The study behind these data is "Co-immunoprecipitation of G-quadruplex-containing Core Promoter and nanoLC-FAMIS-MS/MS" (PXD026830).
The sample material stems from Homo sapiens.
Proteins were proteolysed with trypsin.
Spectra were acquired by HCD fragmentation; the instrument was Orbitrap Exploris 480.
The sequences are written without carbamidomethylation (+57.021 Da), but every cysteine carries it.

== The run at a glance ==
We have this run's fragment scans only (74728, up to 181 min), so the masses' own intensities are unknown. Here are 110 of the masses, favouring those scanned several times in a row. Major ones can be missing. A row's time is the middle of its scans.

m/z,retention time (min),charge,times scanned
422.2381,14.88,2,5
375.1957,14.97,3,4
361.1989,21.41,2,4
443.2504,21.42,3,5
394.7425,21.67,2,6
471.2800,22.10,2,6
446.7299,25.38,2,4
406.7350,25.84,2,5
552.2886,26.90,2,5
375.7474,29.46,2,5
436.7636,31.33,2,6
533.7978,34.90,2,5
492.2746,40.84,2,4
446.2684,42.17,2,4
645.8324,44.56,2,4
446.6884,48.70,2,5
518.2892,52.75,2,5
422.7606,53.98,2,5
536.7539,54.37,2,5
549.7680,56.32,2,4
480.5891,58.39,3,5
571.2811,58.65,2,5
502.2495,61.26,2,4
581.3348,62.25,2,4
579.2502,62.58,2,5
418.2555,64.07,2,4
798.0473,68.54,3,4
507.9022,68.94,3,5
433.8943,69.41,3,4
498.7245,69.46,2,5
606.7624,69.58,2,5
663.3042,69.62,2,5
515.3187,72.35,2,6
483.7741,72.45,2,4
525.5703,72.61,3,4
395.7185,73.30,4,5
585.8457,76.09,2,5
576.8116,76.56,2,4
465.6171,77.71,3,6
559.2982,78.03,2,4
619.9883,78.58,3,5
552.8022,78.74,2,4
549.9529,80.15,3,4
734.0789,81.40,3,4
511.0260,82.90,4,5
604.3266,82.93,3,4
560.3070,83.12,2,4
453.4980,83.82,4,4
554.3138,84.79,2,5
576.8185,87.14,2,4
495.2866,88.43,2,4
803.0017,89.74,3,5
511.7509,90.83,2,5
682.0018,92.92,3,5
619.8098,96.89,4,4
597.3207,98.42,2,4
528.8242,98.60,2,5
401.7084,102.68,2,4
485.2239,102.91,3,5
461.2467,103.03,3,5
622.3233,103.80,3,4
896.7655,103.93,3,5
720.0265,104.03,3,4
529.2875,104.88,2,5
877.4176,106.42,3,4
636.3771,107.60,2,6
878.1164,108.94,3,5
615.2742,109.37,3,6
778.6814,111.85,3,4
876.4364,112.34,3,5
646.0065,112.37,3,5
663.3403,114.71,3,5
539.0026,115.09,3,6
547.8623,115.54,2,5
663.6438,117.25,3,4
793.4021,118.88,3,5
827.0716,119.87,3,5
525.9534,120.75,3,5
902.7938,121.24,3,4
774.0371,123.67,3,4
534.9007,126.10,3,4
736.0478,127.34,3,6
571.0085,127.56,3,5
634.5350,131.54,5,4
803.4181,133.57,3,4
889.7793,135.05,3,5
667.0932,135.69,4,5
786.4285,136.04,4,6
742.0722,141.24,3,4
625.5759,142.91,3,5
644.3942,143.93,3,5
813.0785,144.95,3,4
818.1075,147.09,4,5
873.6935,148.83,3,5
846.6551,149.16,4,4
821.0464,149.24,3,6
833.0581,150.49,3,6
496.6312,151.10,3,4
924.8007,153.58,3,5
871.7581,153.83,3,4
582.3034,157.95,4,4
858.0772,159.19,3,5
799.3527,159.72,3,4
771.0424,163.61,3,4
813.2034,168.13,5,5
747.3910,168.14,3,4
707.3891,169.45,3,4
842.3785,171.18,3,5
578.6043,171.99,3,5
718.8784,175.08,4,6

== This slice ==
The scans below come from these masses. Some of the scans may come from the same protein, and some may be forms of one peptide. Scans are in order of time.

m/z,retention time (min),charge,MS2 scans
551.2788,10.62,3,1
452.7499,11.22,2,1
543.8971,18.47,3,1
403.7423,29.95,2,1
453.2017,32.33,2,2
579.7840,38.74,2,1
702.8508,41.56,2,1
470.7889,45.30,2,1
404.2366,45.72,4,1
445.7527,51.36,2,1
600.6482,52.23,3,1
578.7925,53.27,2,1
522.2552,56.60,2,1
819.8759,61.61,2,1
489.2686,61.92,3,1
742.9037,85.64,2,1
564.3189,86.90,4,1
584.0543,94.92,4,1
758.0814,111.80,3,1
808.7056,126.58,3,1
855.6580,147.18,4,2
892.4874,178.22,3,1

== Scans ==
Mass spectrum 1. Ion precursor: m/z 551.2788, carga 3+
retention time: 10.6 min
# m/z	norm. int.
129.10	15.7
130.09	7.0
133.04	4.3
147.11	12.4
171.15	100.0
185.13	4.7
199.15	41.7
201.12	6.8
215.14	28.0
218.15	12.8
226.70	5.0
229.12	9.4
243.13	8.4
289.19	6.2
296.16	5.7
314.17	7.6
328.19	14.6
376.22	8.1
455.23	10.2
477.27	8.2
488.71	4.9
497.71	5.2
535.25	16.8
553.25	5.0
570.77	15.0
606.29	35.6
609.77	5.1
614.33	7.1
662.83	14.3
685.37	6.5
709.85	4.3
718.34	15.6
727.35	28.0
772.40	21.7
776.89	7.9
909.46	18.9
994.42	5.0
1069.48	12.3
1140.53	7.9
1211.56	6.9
ID: VVEIAACHSAHTSAAK (0.99)
Peaks accounted for: y1-H2O = 129.10 | y1-NH3 = 130.09 | imm(C(cam)) = 133.04 | y1 = 147.11 | a2 = 171.15 | internal IA = 185.13 | b2 = 199.15 | y2-NH3 = 201.12 | internal EI-CO = 215.14 | y2 = 218.15 | internal VE = 229.12 | internal EI = 243.13 | y3 = 289.19 | internal EIA-H2O = 296.16 | internal EIA = 314.17 | b3 = 328.19 | y4 = 376.22 | y9(2+) = 455.23 | y5 = 477.27 | y10(2+) = 535.25 | y11(2+) = 570.77 | y12(2+) = 606.29 | y6 = 614.33 | y13(2+) = 662.83 | y7 = 685.37 | y14-H2O(2+) = 718.34 | y14(2+) = 727.35 | y8 = 772.40 | y15(2+) = 776.89 | y9 = 909.46 | y10 = 1069.48 | y11 = 1140.53 | y12 = 1211.56

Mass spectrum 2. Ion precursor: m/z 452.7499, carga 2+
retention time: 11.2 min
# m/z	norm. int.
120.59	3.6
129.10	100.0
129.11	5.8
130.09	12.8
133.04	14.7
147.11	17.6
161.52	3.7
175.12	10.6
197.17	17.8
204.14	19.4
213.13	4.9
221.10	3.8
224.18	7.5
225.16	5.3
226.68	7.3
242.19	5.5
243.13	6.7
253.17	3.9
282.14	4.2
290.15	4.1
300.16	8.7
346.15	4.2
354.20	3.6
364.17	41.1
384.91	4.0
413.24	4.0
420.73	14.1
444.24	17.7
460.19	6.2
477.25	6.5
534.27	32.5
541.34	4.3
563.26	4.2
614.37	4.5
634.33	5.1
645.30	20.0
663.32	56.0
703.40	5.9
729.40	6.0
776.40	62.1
ID: KLEGLCGK (0.99)
Peaks accounted for: y1-H2O = 129.10 | y1-NH3 = 130.09 | imm(C(cam)) = 133.04 | y1 = 147.11 | y2 = 204.14 | b2-H2O = 224.18 | b2-NH3 = 225.16 | b2 = 242.19 | internal LE = 243.13 | internal LEG = 300.16 | y3-H2O = 346.15 | b3-NH3 = 354.20 | y3 = 364.17 | internal LEGL = 413.24 | prec-NH3(2+) = 444.24 | internal EGLC = 460.19 | y4 = 477.25 | y5 = 534.27 | b5 = 541.34 | y6-H2O = 645.30 | y6 = 663.32 | y7 = 776.40

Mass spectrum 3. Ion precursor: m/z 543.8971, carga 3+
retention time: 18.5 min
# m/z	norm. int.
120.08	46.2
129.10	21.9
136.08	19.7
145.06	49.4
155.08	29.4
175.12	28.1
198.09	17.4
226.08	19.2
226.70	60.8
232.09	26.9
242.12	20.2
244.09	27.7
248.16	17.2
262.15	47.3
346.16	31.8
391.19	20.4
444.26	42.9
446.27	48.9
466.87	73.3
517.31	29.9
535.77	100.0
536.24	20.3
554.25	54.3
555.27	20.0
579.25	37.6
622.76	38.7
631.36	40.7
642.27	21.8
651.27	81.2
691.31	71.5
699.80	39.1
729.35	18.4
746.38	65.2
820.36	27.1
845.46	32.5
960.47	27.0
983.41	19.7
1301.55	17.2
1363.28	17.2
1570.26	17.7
ID: SGSPGSSSYEHYESR (0.99)
Peaks accounted for: imm(Y) = 136.08 | b2 = 145.06 | internal PG = 155.08 | y1 = 175.12 | b3 = 232.09 | internal GSP = 242.12 | y2 = 262.15 | y5(2+) = 346.16 | y3 = 391.19 | y12(3+) = 466.87 | y4 = 554.25 | y9(2+) = 579.25 | y10(2+) = 622.76 | y11-H2O(2+) = 642.27 | y11(2+) = 651.27 | y5 = 691.31 | y12(2+) = 699.80 | y6 = 820.36 | y7 = 983.41 | y11 = 1301.55
Likely also present: QDVDNASLAR, 2+, precursor 544.77. Ions: b2 = 244.09 | y4 = 446.27 | y5 = 517.31 | y6 = 631.36 | y7 = 746.38 | y9 = 960.47

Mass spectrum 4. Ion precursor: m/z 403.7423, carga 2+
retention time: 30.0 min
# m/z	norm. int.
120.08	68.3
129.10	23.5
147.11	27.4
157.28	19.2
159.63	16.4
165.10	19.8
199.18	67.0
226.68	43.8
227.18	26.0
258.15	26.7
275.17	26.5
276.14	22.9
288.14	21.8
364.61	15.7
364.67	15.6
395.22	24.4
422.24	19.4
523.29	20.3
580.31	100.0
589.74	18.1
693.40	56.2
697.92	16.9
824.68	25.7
ID: ILGTFQK (0.99)
Peaks accounted for: imm(F) = 120.08 | y1-H2O = 129.10 | y1 = 147.11 | a2 = 199.18 | b2 = 227.18 | y2-NH3 = 258.15 | y2 = 275.17 | internal FQ = 276.14 | y3 = 422.24 | y4 = 523.29 | y5 = 580.31 | y6 = 693.40

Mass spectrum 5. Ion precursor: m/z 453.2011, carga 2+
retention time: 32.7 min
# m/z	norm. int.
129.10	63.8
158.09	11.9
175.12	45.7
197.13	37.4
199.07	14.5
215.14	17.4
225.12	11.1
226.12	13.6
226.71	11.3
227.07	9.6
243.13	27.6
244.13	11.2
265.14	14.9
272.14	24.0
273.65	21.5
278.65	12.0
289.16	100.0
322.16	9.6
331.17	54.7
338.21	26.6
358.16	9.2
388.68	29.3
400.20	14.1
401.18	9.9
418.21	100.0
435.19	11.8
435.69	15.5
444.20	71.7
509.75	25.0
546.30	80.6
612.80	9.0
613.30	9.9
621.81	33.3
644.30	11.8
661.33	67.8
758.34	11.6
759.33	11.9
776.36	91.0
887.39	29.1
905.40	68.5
ID: DEATAENR (0.85) or EDATAENR (0.10)
Peaks accounted for (first sequence): y1-NH3 = 158.09 | y1 = 175.12 | internal ATA-H2O = 226.12 | b2-H2O = 227.07 | internal ATA = 244.13 | y2-NH3 = 272.14 | y2 = 289.16 | y6-H2O(2+) = 322.16 | y6(2+) = 331.17 | y3-H2O = 400.20 | y3-NH3 = 401.18 | y3 = 418.21 | prec-H2O(2+) = 444.20 | y6-NH3 = 644.30 | y6 = 661.33 | prec = 905.40

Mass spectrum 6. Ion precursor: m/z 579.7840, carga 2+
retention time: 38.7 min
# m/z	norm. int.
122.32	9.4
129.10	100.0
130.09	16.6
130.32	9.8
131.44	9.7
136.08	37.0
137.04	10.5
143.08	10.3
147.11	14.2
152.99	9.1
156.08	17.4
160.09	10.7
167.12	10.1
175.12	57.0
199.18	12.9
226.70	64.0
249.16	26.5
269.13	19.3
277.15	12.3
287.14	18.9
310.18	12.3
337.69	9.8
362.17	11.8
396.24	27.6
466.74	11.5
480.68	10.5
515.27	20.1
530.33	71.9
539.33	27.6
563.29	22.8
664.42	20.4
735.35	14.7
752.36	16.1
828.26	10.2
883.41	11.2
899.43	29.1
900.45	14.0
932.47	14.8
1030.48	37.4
ID: KMFDVNNYK (0.99)
Peaks accounted for: y1-H2O = 129.10 | y1-NH3 = 130.09 | imm(Y) = 136.08 | y1 = 147.11 | y2 = 310.18 | b6 = 735.35 | y6 = 752.36 | y7 = 899.43 | y8 = 1030.48

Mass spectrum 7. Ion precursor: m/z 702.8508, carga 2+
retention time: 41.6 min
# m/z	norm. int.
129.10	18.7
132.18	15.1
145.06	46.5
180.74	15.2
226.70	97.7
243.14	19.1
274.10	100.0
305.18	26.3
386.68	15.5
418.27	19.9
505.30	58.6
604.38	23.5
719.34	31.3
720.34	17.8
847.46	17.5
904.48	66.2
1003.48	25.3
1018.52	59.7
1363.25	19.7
ID: SGELNGDQVSLGTK (0.99)
Peaks accounted for: y1-H2O = 129.10 | b2 = 145.06 | b3 = 274.10 | y3 = 305.18 | y4 = 418.27 | y5 = 505.30 | y6 = 604.38 | y8 = 847.46 | y9 = 904.48 | y10 = 1018.52

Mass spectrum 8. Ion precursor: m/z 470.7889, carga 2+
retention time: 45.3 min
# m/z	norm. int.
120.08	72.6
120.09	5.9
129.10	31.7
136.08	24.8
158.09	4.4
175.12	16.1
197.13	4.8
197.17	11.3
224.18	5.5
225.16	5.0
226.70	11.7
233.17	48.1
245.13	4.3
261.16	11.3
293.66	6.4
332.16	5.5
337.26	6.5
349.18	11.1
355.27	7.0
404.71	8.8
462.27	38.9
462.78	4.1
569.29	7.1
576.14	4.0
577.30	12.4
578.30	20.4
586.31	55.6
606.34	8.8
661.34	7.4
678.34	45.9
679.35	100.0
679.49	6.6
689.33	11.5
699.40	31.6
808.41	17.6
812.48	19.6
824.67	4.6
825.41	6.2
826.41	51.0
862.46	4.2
ID: KLLPWQR (0.98)
Peaks accounted for: y1-NH3 = 158.09 | y1 = 175.12 | b2-H2O = 224.18 | b2-NH3 = 225.16 | y4(2+) = 293.66 | b3-H2O = 337.26 | b3 = 355.27 | y4-NH3 = 569.29 | y4 = 586.31 | y5 = 699.40 | y6 = 812.48

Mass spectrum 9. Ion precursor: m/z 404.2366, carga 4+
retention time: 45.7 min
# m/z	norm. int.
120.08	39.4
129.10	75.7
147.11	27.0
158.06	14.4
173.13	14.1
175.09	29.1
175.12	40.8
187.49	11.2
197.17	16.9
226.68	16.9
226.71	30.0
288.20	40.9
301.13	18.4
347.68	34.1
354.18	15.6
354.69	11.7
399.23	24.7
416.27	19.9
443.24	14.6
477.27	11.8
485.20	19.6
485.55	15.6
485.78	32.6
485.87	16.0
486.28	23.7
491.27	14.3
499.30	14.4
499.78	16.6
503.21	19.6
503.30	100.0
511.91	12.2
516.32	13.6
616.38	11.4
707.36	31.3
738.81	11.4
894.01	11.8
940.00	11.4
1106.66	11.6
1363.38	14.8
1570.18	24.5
ID: KLAGEKEELLSQIR (0.99)
Peaks accounted for: y1 = 175.12 | y2 = 288.20 | y3-NH3 = 399.23 | y3 = 416.27 | b8(2+) = 443.24 | b9-NH3(2+) = 491.27 | b5 = 499.30 | b9(2+) = 499.78 | y4 = 503.30 | y5 = 616.38

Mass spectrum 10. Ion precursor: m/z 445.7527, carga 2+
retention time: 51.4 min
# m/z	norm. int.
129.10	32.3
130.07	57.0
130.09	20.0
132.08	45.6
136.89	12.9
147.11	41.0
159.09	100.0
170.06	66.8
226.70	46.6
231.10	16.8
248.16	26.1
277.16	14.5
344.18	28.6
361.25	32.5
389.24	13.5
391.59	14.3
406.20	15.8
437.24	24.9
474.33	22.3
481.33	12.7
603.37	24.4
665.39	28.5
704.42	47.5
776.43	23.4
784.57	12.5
ID: WTEILTK (0.99)
Peaks accounted for: y1-H2O = 129.10 | y1-NH3 = 130.09 | y1 = 147.11 | imm(W) = 159.09 | internal TE = 231.10 | y2 = 248.16 | internal TEI = 344.18 | y3 = 361.25 | prec-NH3(2+) = 437.24 | y4 = 474.33 | y5 = 603.37 | y6 = 704.42

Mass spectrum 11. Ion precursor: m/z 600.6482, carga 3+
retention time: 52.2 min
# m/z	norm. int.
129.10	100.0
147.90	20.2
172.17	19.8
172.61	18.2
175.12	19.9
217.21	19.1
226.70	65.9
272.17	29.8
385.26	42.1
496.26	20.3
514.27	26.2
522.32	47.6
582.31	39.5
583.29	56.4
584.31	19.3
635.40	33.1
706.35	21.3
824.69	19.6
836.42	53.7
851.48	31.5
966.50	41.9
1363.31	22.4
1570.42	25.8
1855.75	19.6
ID: KSEDFVKDSELHLPR (0.99)
Peaks accounted for: y1 = 175.12 | y2 = 272.17 | y3 = 385.26 | y4 = 522.32 | y5 = 635.40 | b6 = 706.35 | y14(2+) = 836.42 | y7 = 851.48 | y8 = 966.50

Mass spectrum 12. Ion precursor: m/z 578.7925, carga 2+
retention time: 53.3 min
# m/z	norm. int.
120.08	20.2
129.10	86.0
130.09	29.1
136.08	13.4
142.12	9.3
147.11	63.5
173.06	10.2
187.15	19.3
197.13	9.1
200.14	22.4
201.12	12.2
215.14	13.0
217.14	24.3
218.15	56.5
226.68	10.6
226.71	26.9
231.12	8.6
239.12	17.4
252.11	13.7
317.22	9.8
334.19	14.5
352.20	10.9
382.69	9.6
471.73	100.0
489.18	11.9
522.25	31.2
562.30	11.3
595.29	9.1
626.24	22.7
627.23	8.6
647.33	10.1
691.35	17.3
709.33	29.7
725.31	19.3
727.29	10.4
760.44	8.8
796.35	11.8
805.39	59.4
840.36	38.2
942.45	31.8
ID: LTHNENMVAK (0.99)
Peaks accounted for: y1-H2O = 129.10 | y1-NH3 = 130.09 | y1 = 147.11 | a2 = 187.15 | b2-H2O = 197.13 | y2-H2O = 200.14 | y2-NH3 = 201.12 | b2 = 215.14 | y2 = 218.15 | internal MV = 231.12 | internal TH = 239.12 | internal HN = 252.11 | y3 = 317.22 | b3-H2O = 334.19 | b3 = 352.20 | y8(2+) = 471.73 | internal NENM = 489.18 | y9(2+) = 522.25 | y5 = 562.30 | b5 = 595.29 | y6 = 691.35 | b6 = 709.33 | y7 = 805.39 | b7 = 840.36 | y8 = 942.45

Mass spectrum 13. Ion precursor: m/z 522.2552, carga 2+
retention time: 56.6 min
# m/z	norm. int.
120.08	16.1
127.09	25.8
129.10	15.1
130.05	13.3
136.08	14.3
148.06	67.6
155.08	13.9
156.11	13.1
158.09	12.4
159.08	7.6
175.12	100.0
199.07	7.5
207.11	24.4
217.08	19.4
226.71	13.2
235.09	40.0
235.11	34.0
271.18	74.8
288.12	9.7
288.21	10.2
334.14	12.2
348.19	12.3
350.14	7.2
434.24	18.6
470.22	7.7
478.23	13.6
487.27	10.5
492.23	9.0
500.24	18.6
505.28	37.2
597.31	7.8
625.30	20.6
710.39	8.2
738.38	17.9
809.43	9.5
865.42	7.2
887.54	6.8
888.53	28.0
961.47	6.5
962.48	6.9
ID: KYDAFLASE (0.99)
Peaks accounted for: imm(F) = 120.08 | y1-H2O = 130.05 | imm(Y) = 136.08 | y1 = 148.06 | y2-H2O = 217.08 | y2 = 235.09 | y3-H2O = 288.12 | internal DAF = 334.14 | internal YDA = 350.14 | b4 = 478.23 | a5 = 597.31 | b5 = 625.30 | a6 = 710.39 | b6 = 738.38 | b7 = 809.43

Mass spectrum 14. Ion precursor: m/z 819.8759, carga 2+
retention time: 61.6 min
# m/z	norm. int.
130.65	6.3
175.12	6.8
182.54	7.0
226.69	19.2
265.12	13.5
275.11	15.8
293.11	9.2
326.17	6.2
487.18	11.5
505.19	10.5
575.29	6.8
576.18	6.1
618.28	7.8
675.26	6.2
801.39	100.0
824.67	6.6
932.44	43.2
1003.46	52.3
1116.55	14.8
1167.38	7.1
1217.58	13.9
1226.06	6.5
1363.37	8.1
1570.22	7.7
ID: EYETLAMPEGSQAGR (0.99)
Peaks accounted for: y1 = 175.12 | a2 = 265.12 | b2-H2O = 275.11 | b2 = 293.11 | b4-H2O = 505.19 | y6 = 575.29 | b5-H2O = 618.28 | y8 = 801.39 | y9 = 932.44 | y10 = 1003.46 | y11 = 1116.55

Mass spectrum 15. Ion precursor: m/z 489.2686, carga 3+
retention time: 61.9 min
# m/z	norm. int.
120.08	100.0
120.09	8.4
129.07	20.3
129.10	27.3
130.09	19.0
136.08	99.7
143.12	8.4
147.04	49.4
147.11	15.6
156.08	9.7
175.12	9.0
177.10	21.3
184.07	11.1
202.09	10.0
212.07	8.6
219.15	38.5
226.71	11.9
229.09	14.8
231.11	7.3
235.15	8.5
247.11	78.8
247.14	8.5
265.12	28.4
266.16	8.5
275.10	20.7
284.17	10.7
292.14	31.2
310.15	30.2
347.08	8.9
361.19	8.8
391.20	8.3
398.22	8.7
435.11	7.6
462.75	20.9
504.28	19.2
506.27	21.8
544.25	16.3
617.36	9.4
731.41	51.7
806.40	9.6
ID: NNLLSPAHIMVEK (0.90)
Peaks accounted for: y1-H2O = 129.10 | y1-NH3 = 130.09 | y1 = 147.11 | b2-NH3 = 212.07 | b2 = 229.09 | y8(2+) = 462.75 | y4 = 506.27

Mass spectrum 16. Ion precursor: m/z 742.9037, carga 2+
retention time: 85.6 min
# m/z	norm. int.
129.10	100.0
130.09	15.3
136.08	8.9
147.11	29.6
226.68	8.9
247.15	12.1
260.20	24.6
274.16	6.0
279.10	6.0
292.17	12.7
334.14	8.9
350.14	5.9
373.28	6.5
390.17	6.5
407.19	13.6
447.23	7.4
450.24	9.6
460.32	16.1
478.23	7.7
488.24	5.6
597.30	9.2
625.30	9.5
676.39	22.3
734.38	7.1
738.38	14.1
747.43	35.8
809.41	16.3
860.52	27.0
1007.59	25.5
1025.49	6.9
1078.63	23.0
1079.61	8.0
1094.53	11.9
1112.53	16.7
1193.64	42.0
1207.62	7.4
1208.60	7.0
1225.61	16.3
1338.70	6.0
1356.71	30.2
Against scan 13, the neutral mass is about 441.30 Da heavier. The peaks in common include scan 13's b4, b5, b6 and b7. Moved by the same mass: scan 13's y2 to 676.39 (y6 here).
ID: KYDAFLASESLIK (0.99)
Peaks accounted for: y1-H2O = 129.10 | y1-NH3 = 130.09 | imm(Y) = 136.08 | y1 = 147.11 | y2 = 260.20 | b2-H2O = 274.16 | internal YD = 279.10 | b2 = 292.17 | internal DAF = 334.14 | internal YDA = 350.14 | y3 = 373.28 | b3-NH3 = 390.17 | b3 = 407.19 | internal DAFL = 447.23 | a4 = 450.24 | y4 = 460.32 | b4 = 478.23 | a5 = 597.30 | b5 = 625.30 | y6 = 676.39 | prec-NH3(2+) = 734.38 | b6 = 738.38 | y7 = 747.43 | b7 = 809.41 | y8 = 860.52 | y9 = 1007.59 | b9 = 1025.49 | y10 = 1078.63 | b10-H2O = 1094.53 | b10 = 1112.53 | y11 = 1193.64 | b11-H2O = 1207.62 | b11-NH3 = 1208.60 | b11 = 1225.61 | b12 = 1338.70 | y12 = 1356.71

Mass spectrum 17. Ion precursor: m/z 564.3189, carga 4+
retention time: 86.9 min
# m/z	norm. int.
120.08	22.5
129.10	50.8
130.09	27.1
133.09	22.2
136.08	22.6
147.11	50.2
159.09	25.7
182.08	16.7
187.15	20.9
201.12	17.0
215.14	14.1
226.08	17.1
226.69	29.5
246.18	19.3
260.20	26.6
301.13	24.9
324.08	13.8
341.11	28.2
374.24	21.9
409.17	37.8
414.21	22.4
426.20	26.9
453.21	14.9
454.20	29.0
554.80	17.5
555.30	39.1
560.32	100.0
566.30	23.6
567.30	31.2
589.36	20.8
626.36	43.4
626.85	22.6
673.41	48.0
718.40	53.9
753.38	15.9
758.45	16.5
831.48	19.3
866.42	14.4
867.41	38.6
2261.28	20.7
ID: KLQKPVEIAEDATLEETLVK (0.90)
Peaks accounted for: y1-H2O = 129.10 | y1-NH3 = 130.09 | y1 = 147.11 | y2 = 246.18 | b10-NH3(2+) = 560.32 | y5 = 589.36 | b11(2+) = 626.36 | y6 = 718.40 | y7 = 831.48

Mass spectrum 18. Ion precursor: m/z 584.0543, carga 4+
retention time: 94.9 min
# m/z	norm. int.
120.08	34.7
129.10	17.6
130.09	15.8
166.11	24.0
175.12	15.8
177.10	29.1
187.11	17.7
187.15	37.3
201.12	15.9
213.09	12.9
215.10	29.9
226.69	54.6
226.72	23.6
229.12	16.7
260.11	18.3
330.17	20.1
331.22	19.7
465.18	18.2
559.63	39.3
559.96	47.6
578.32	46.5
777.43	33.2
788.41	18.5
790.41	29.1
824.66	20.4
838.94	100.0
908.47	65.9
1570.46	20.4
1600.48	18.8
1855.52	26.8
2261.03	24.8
ID: VDLTLDPDTAHPALMLSPDRR (0.90)
Peaks accounted for: y2(2+) = 166.11 | y1 = 175.12 | a2 = 187.11 | b2 = 215.10 | internal DLT = 330.17 | y2 = 331.22 | y15(3+) = 559.63 | y15(3+)+i = 559.96 | y10(2+) = 578.32 | y14(2+) = 790.41 | y15(2+) = 838.94

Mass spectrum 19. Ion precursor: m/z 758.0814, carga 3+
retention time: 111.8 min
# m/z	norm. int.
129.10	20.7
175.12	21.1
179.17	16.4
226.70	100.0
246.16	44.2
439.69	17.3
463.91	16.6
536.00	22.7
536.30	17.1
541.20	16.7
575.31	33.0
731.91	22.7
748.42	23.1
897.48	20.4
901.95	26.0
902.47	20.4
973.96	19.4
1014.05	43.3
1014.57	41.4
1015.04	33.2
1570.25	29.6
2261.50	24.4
ID: LLSRPQDALEGVVLSPSLEAR plus a sodium ion in place of a proton (+21.982 Da), site not determined (0.25) or TSRAVQEAGLGLSTGLRLAESR (0.10)
Peaks accounted for (first sequence): y1 = 175.12 | y2 = 246.16 | y5 = 575.31 | y14(2+) = 731.91 | b14-H2O(2+) = 748.42 | b19(2+) = 1014.05 | y19-NH3(2+) = 1015.04

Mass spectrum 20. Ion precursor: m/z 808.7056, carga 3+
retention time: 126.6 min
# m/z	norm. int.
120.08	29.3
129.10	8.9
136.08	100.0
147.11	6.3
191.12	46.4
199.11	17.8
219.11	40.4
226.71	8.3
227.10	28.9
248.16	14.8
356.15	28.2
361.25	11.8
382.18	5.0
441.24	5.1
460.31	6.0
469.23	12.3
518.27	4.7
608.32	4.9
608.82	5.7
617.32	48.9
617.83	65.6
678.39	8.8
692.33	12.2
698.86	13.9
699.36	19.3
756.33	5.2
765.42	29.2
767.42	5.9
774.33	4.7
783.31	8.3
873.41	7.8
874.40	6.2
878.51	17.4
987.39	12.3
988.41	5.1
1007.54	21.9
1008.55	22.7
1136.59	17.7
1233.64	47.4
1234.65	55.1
ID: HQCEDIFGVQLEGAFPDTMTK selected as M+1 (0.70)
Peaks accounted for: imm(F) = 120.08 | y1-H2O = 129.10 | y1 = 147.11 | y2 = 248.16 | y6 = 692.33 | b6 = 783.31

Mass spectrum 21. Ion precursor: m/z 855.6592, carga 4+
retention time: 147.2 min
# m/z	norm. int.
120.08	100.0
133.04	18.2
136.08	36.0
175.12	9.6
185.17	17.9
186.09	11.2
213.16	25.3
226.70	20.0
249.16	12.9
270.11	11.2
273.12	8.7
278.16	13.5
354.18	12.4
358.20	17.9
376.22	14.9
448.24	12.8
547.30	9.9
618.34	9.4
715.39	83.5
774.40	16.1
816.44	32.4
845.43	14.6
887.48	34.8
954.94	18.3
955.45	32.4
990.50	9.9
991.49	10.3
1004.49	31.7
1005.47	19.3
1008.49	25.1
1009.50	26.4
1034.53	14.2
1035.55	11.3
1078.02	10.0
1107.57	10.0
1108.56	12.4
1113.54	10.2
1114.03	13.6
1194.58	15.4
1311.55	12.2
ID: GQSVILPHLTHFSCTDDVFACFATPAVSWR (0.90)
Peaks accounted for: imm(F) = 120.08 | imm(C(cam)) = 133.04 | y1 = 175.12 | internal VI-CO = 185.17 | b2 = 186.09 | internal VI = 213.16 | b3 = 273.12 | b4-H2O = 354.18 | y6(2+) = 358.20 | y3 = 448.24 | y4 = 547.30 | y5 = 618.34 | y6 = 715.39 | y7 = 816.44 | y8 = 887.48 | b17(2+) = 954.94 | b17(2+)+i = 955.45 | b18(2+) = 1004.49 | b19(2+) = 1078.02 | b20(2+) = 1113.54 | y10 = 1194.58

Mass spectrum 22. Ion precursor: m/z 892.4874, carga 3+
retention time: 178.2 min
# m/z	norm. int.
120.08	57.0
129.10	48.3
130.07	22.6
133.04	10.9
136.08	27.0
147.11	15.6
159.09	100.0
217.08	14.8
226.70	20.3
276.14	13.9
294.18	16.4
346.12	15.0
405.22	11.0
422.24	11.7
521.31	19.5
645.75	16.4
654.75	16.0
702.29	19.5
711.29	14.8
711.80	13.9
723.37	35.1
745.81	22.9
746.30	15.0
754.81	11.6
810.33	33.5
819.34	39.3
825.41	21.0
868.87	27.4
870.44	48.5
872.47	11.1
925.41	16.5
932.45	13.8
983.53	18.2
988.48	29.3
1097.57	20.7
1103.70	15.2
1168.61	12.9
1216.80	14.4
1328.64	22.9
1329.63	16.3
ID: KMTDDELVYNIHLAVNFLVSLLK (0.40)
Peaks accounted for: imm(F) = 120.08 | y1-H2O = 129.10 | imm(Y) = 136.08 | y1 = 147.11 | b6-H2O = 702.29 | b8 = 932.45 | y10 = 1103.70

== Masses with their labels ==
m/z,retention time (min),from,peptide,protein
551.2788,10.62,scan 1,VVEIAACHSAHTSAAK,RCBTB1
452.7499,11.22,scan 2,KLEGLCGK,RCBTB1
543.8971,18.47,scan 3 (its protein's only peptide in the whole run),SGSPGSSSYEHYESR,PHRF1 (rests on one peptide)
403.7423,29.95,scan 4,ILGTFQK,CCDC106
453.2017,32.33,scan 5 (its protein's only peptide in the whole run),DEATAENR,GRIN2A (rests on one peptide)
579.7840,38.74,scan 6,KMFDVNNYK,TTF1
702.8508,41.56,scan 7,SGELNGDQVSLGTK,CUSTOS
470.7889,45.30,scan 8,KLLPWQR,SUGP2
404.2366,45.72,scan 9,KLAGEKEELLSQIR,LRRFIP2
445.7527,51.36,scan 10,WTEILTK,TTF1
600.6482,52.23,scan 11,KSEDFVKDSELHLPR,USP42
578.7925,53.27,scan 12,LTHNENMVAK,RPL10A
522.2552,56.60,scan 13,KYDAFLASE,RPL10A
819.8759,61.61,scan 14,EYETLAMPEGSQAGR,TTF1
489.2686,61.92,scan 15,NNLLSPAHIMVEK,RCBTB1
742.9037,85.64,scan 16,KYDAFLASESLIK,RPL10A
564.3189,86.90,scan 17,KLQKPVEIAEDATLEETLVK,PINX1
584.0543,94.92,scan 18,VDLTLDPDTAHPALMLSPDRR,TRIM41
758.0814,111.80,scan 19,"LLSRPQDALEGVVLSPSLEAR, carrying a sodium ion in place of a proton (+21.982 Da) at an undetermined site (only a guess)","ATAD3A, if the peptide is right"
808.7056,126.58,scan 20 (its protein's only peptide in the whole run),HQCEDIFGVQLEGAFPDTMTK selected as M+1 (uncertain),"DUS3L, if the peptide is right (rests on one peptide)"
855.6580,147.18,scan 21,GQSVILPHLTHFSCTDDVFACFATPAVSWR,RCBTB1
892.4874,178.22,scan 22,KMTDDELVYNIHLAVNFLVSLLK (only a guess),"RPL10A, if the peptide is right"

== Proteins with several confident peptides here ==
- Scans 1, 2, 15 and 21: 4 peptides of RCC1 and BTB domain-containing protein 1 (RCBTB1, Q8NDN9). These scans cover residues 67-74, 271-283, 286-301 and 315-344 of its 531 residues.
- Scans 6, 10 and 14: 3 peptides of Transcription termination factor 1 (TTF1, Q15361). These scans cover residues 230-244, 609-617 and 741-747 of its 905 residues.
- Scans 12, 13 and 16: 3 peptides of Large ribosomal subunit protein uL1 (RPL10A, P62906). These scans cover residues 106-118 and 138-147 of its 217 residues. Scan 22 may belong here too.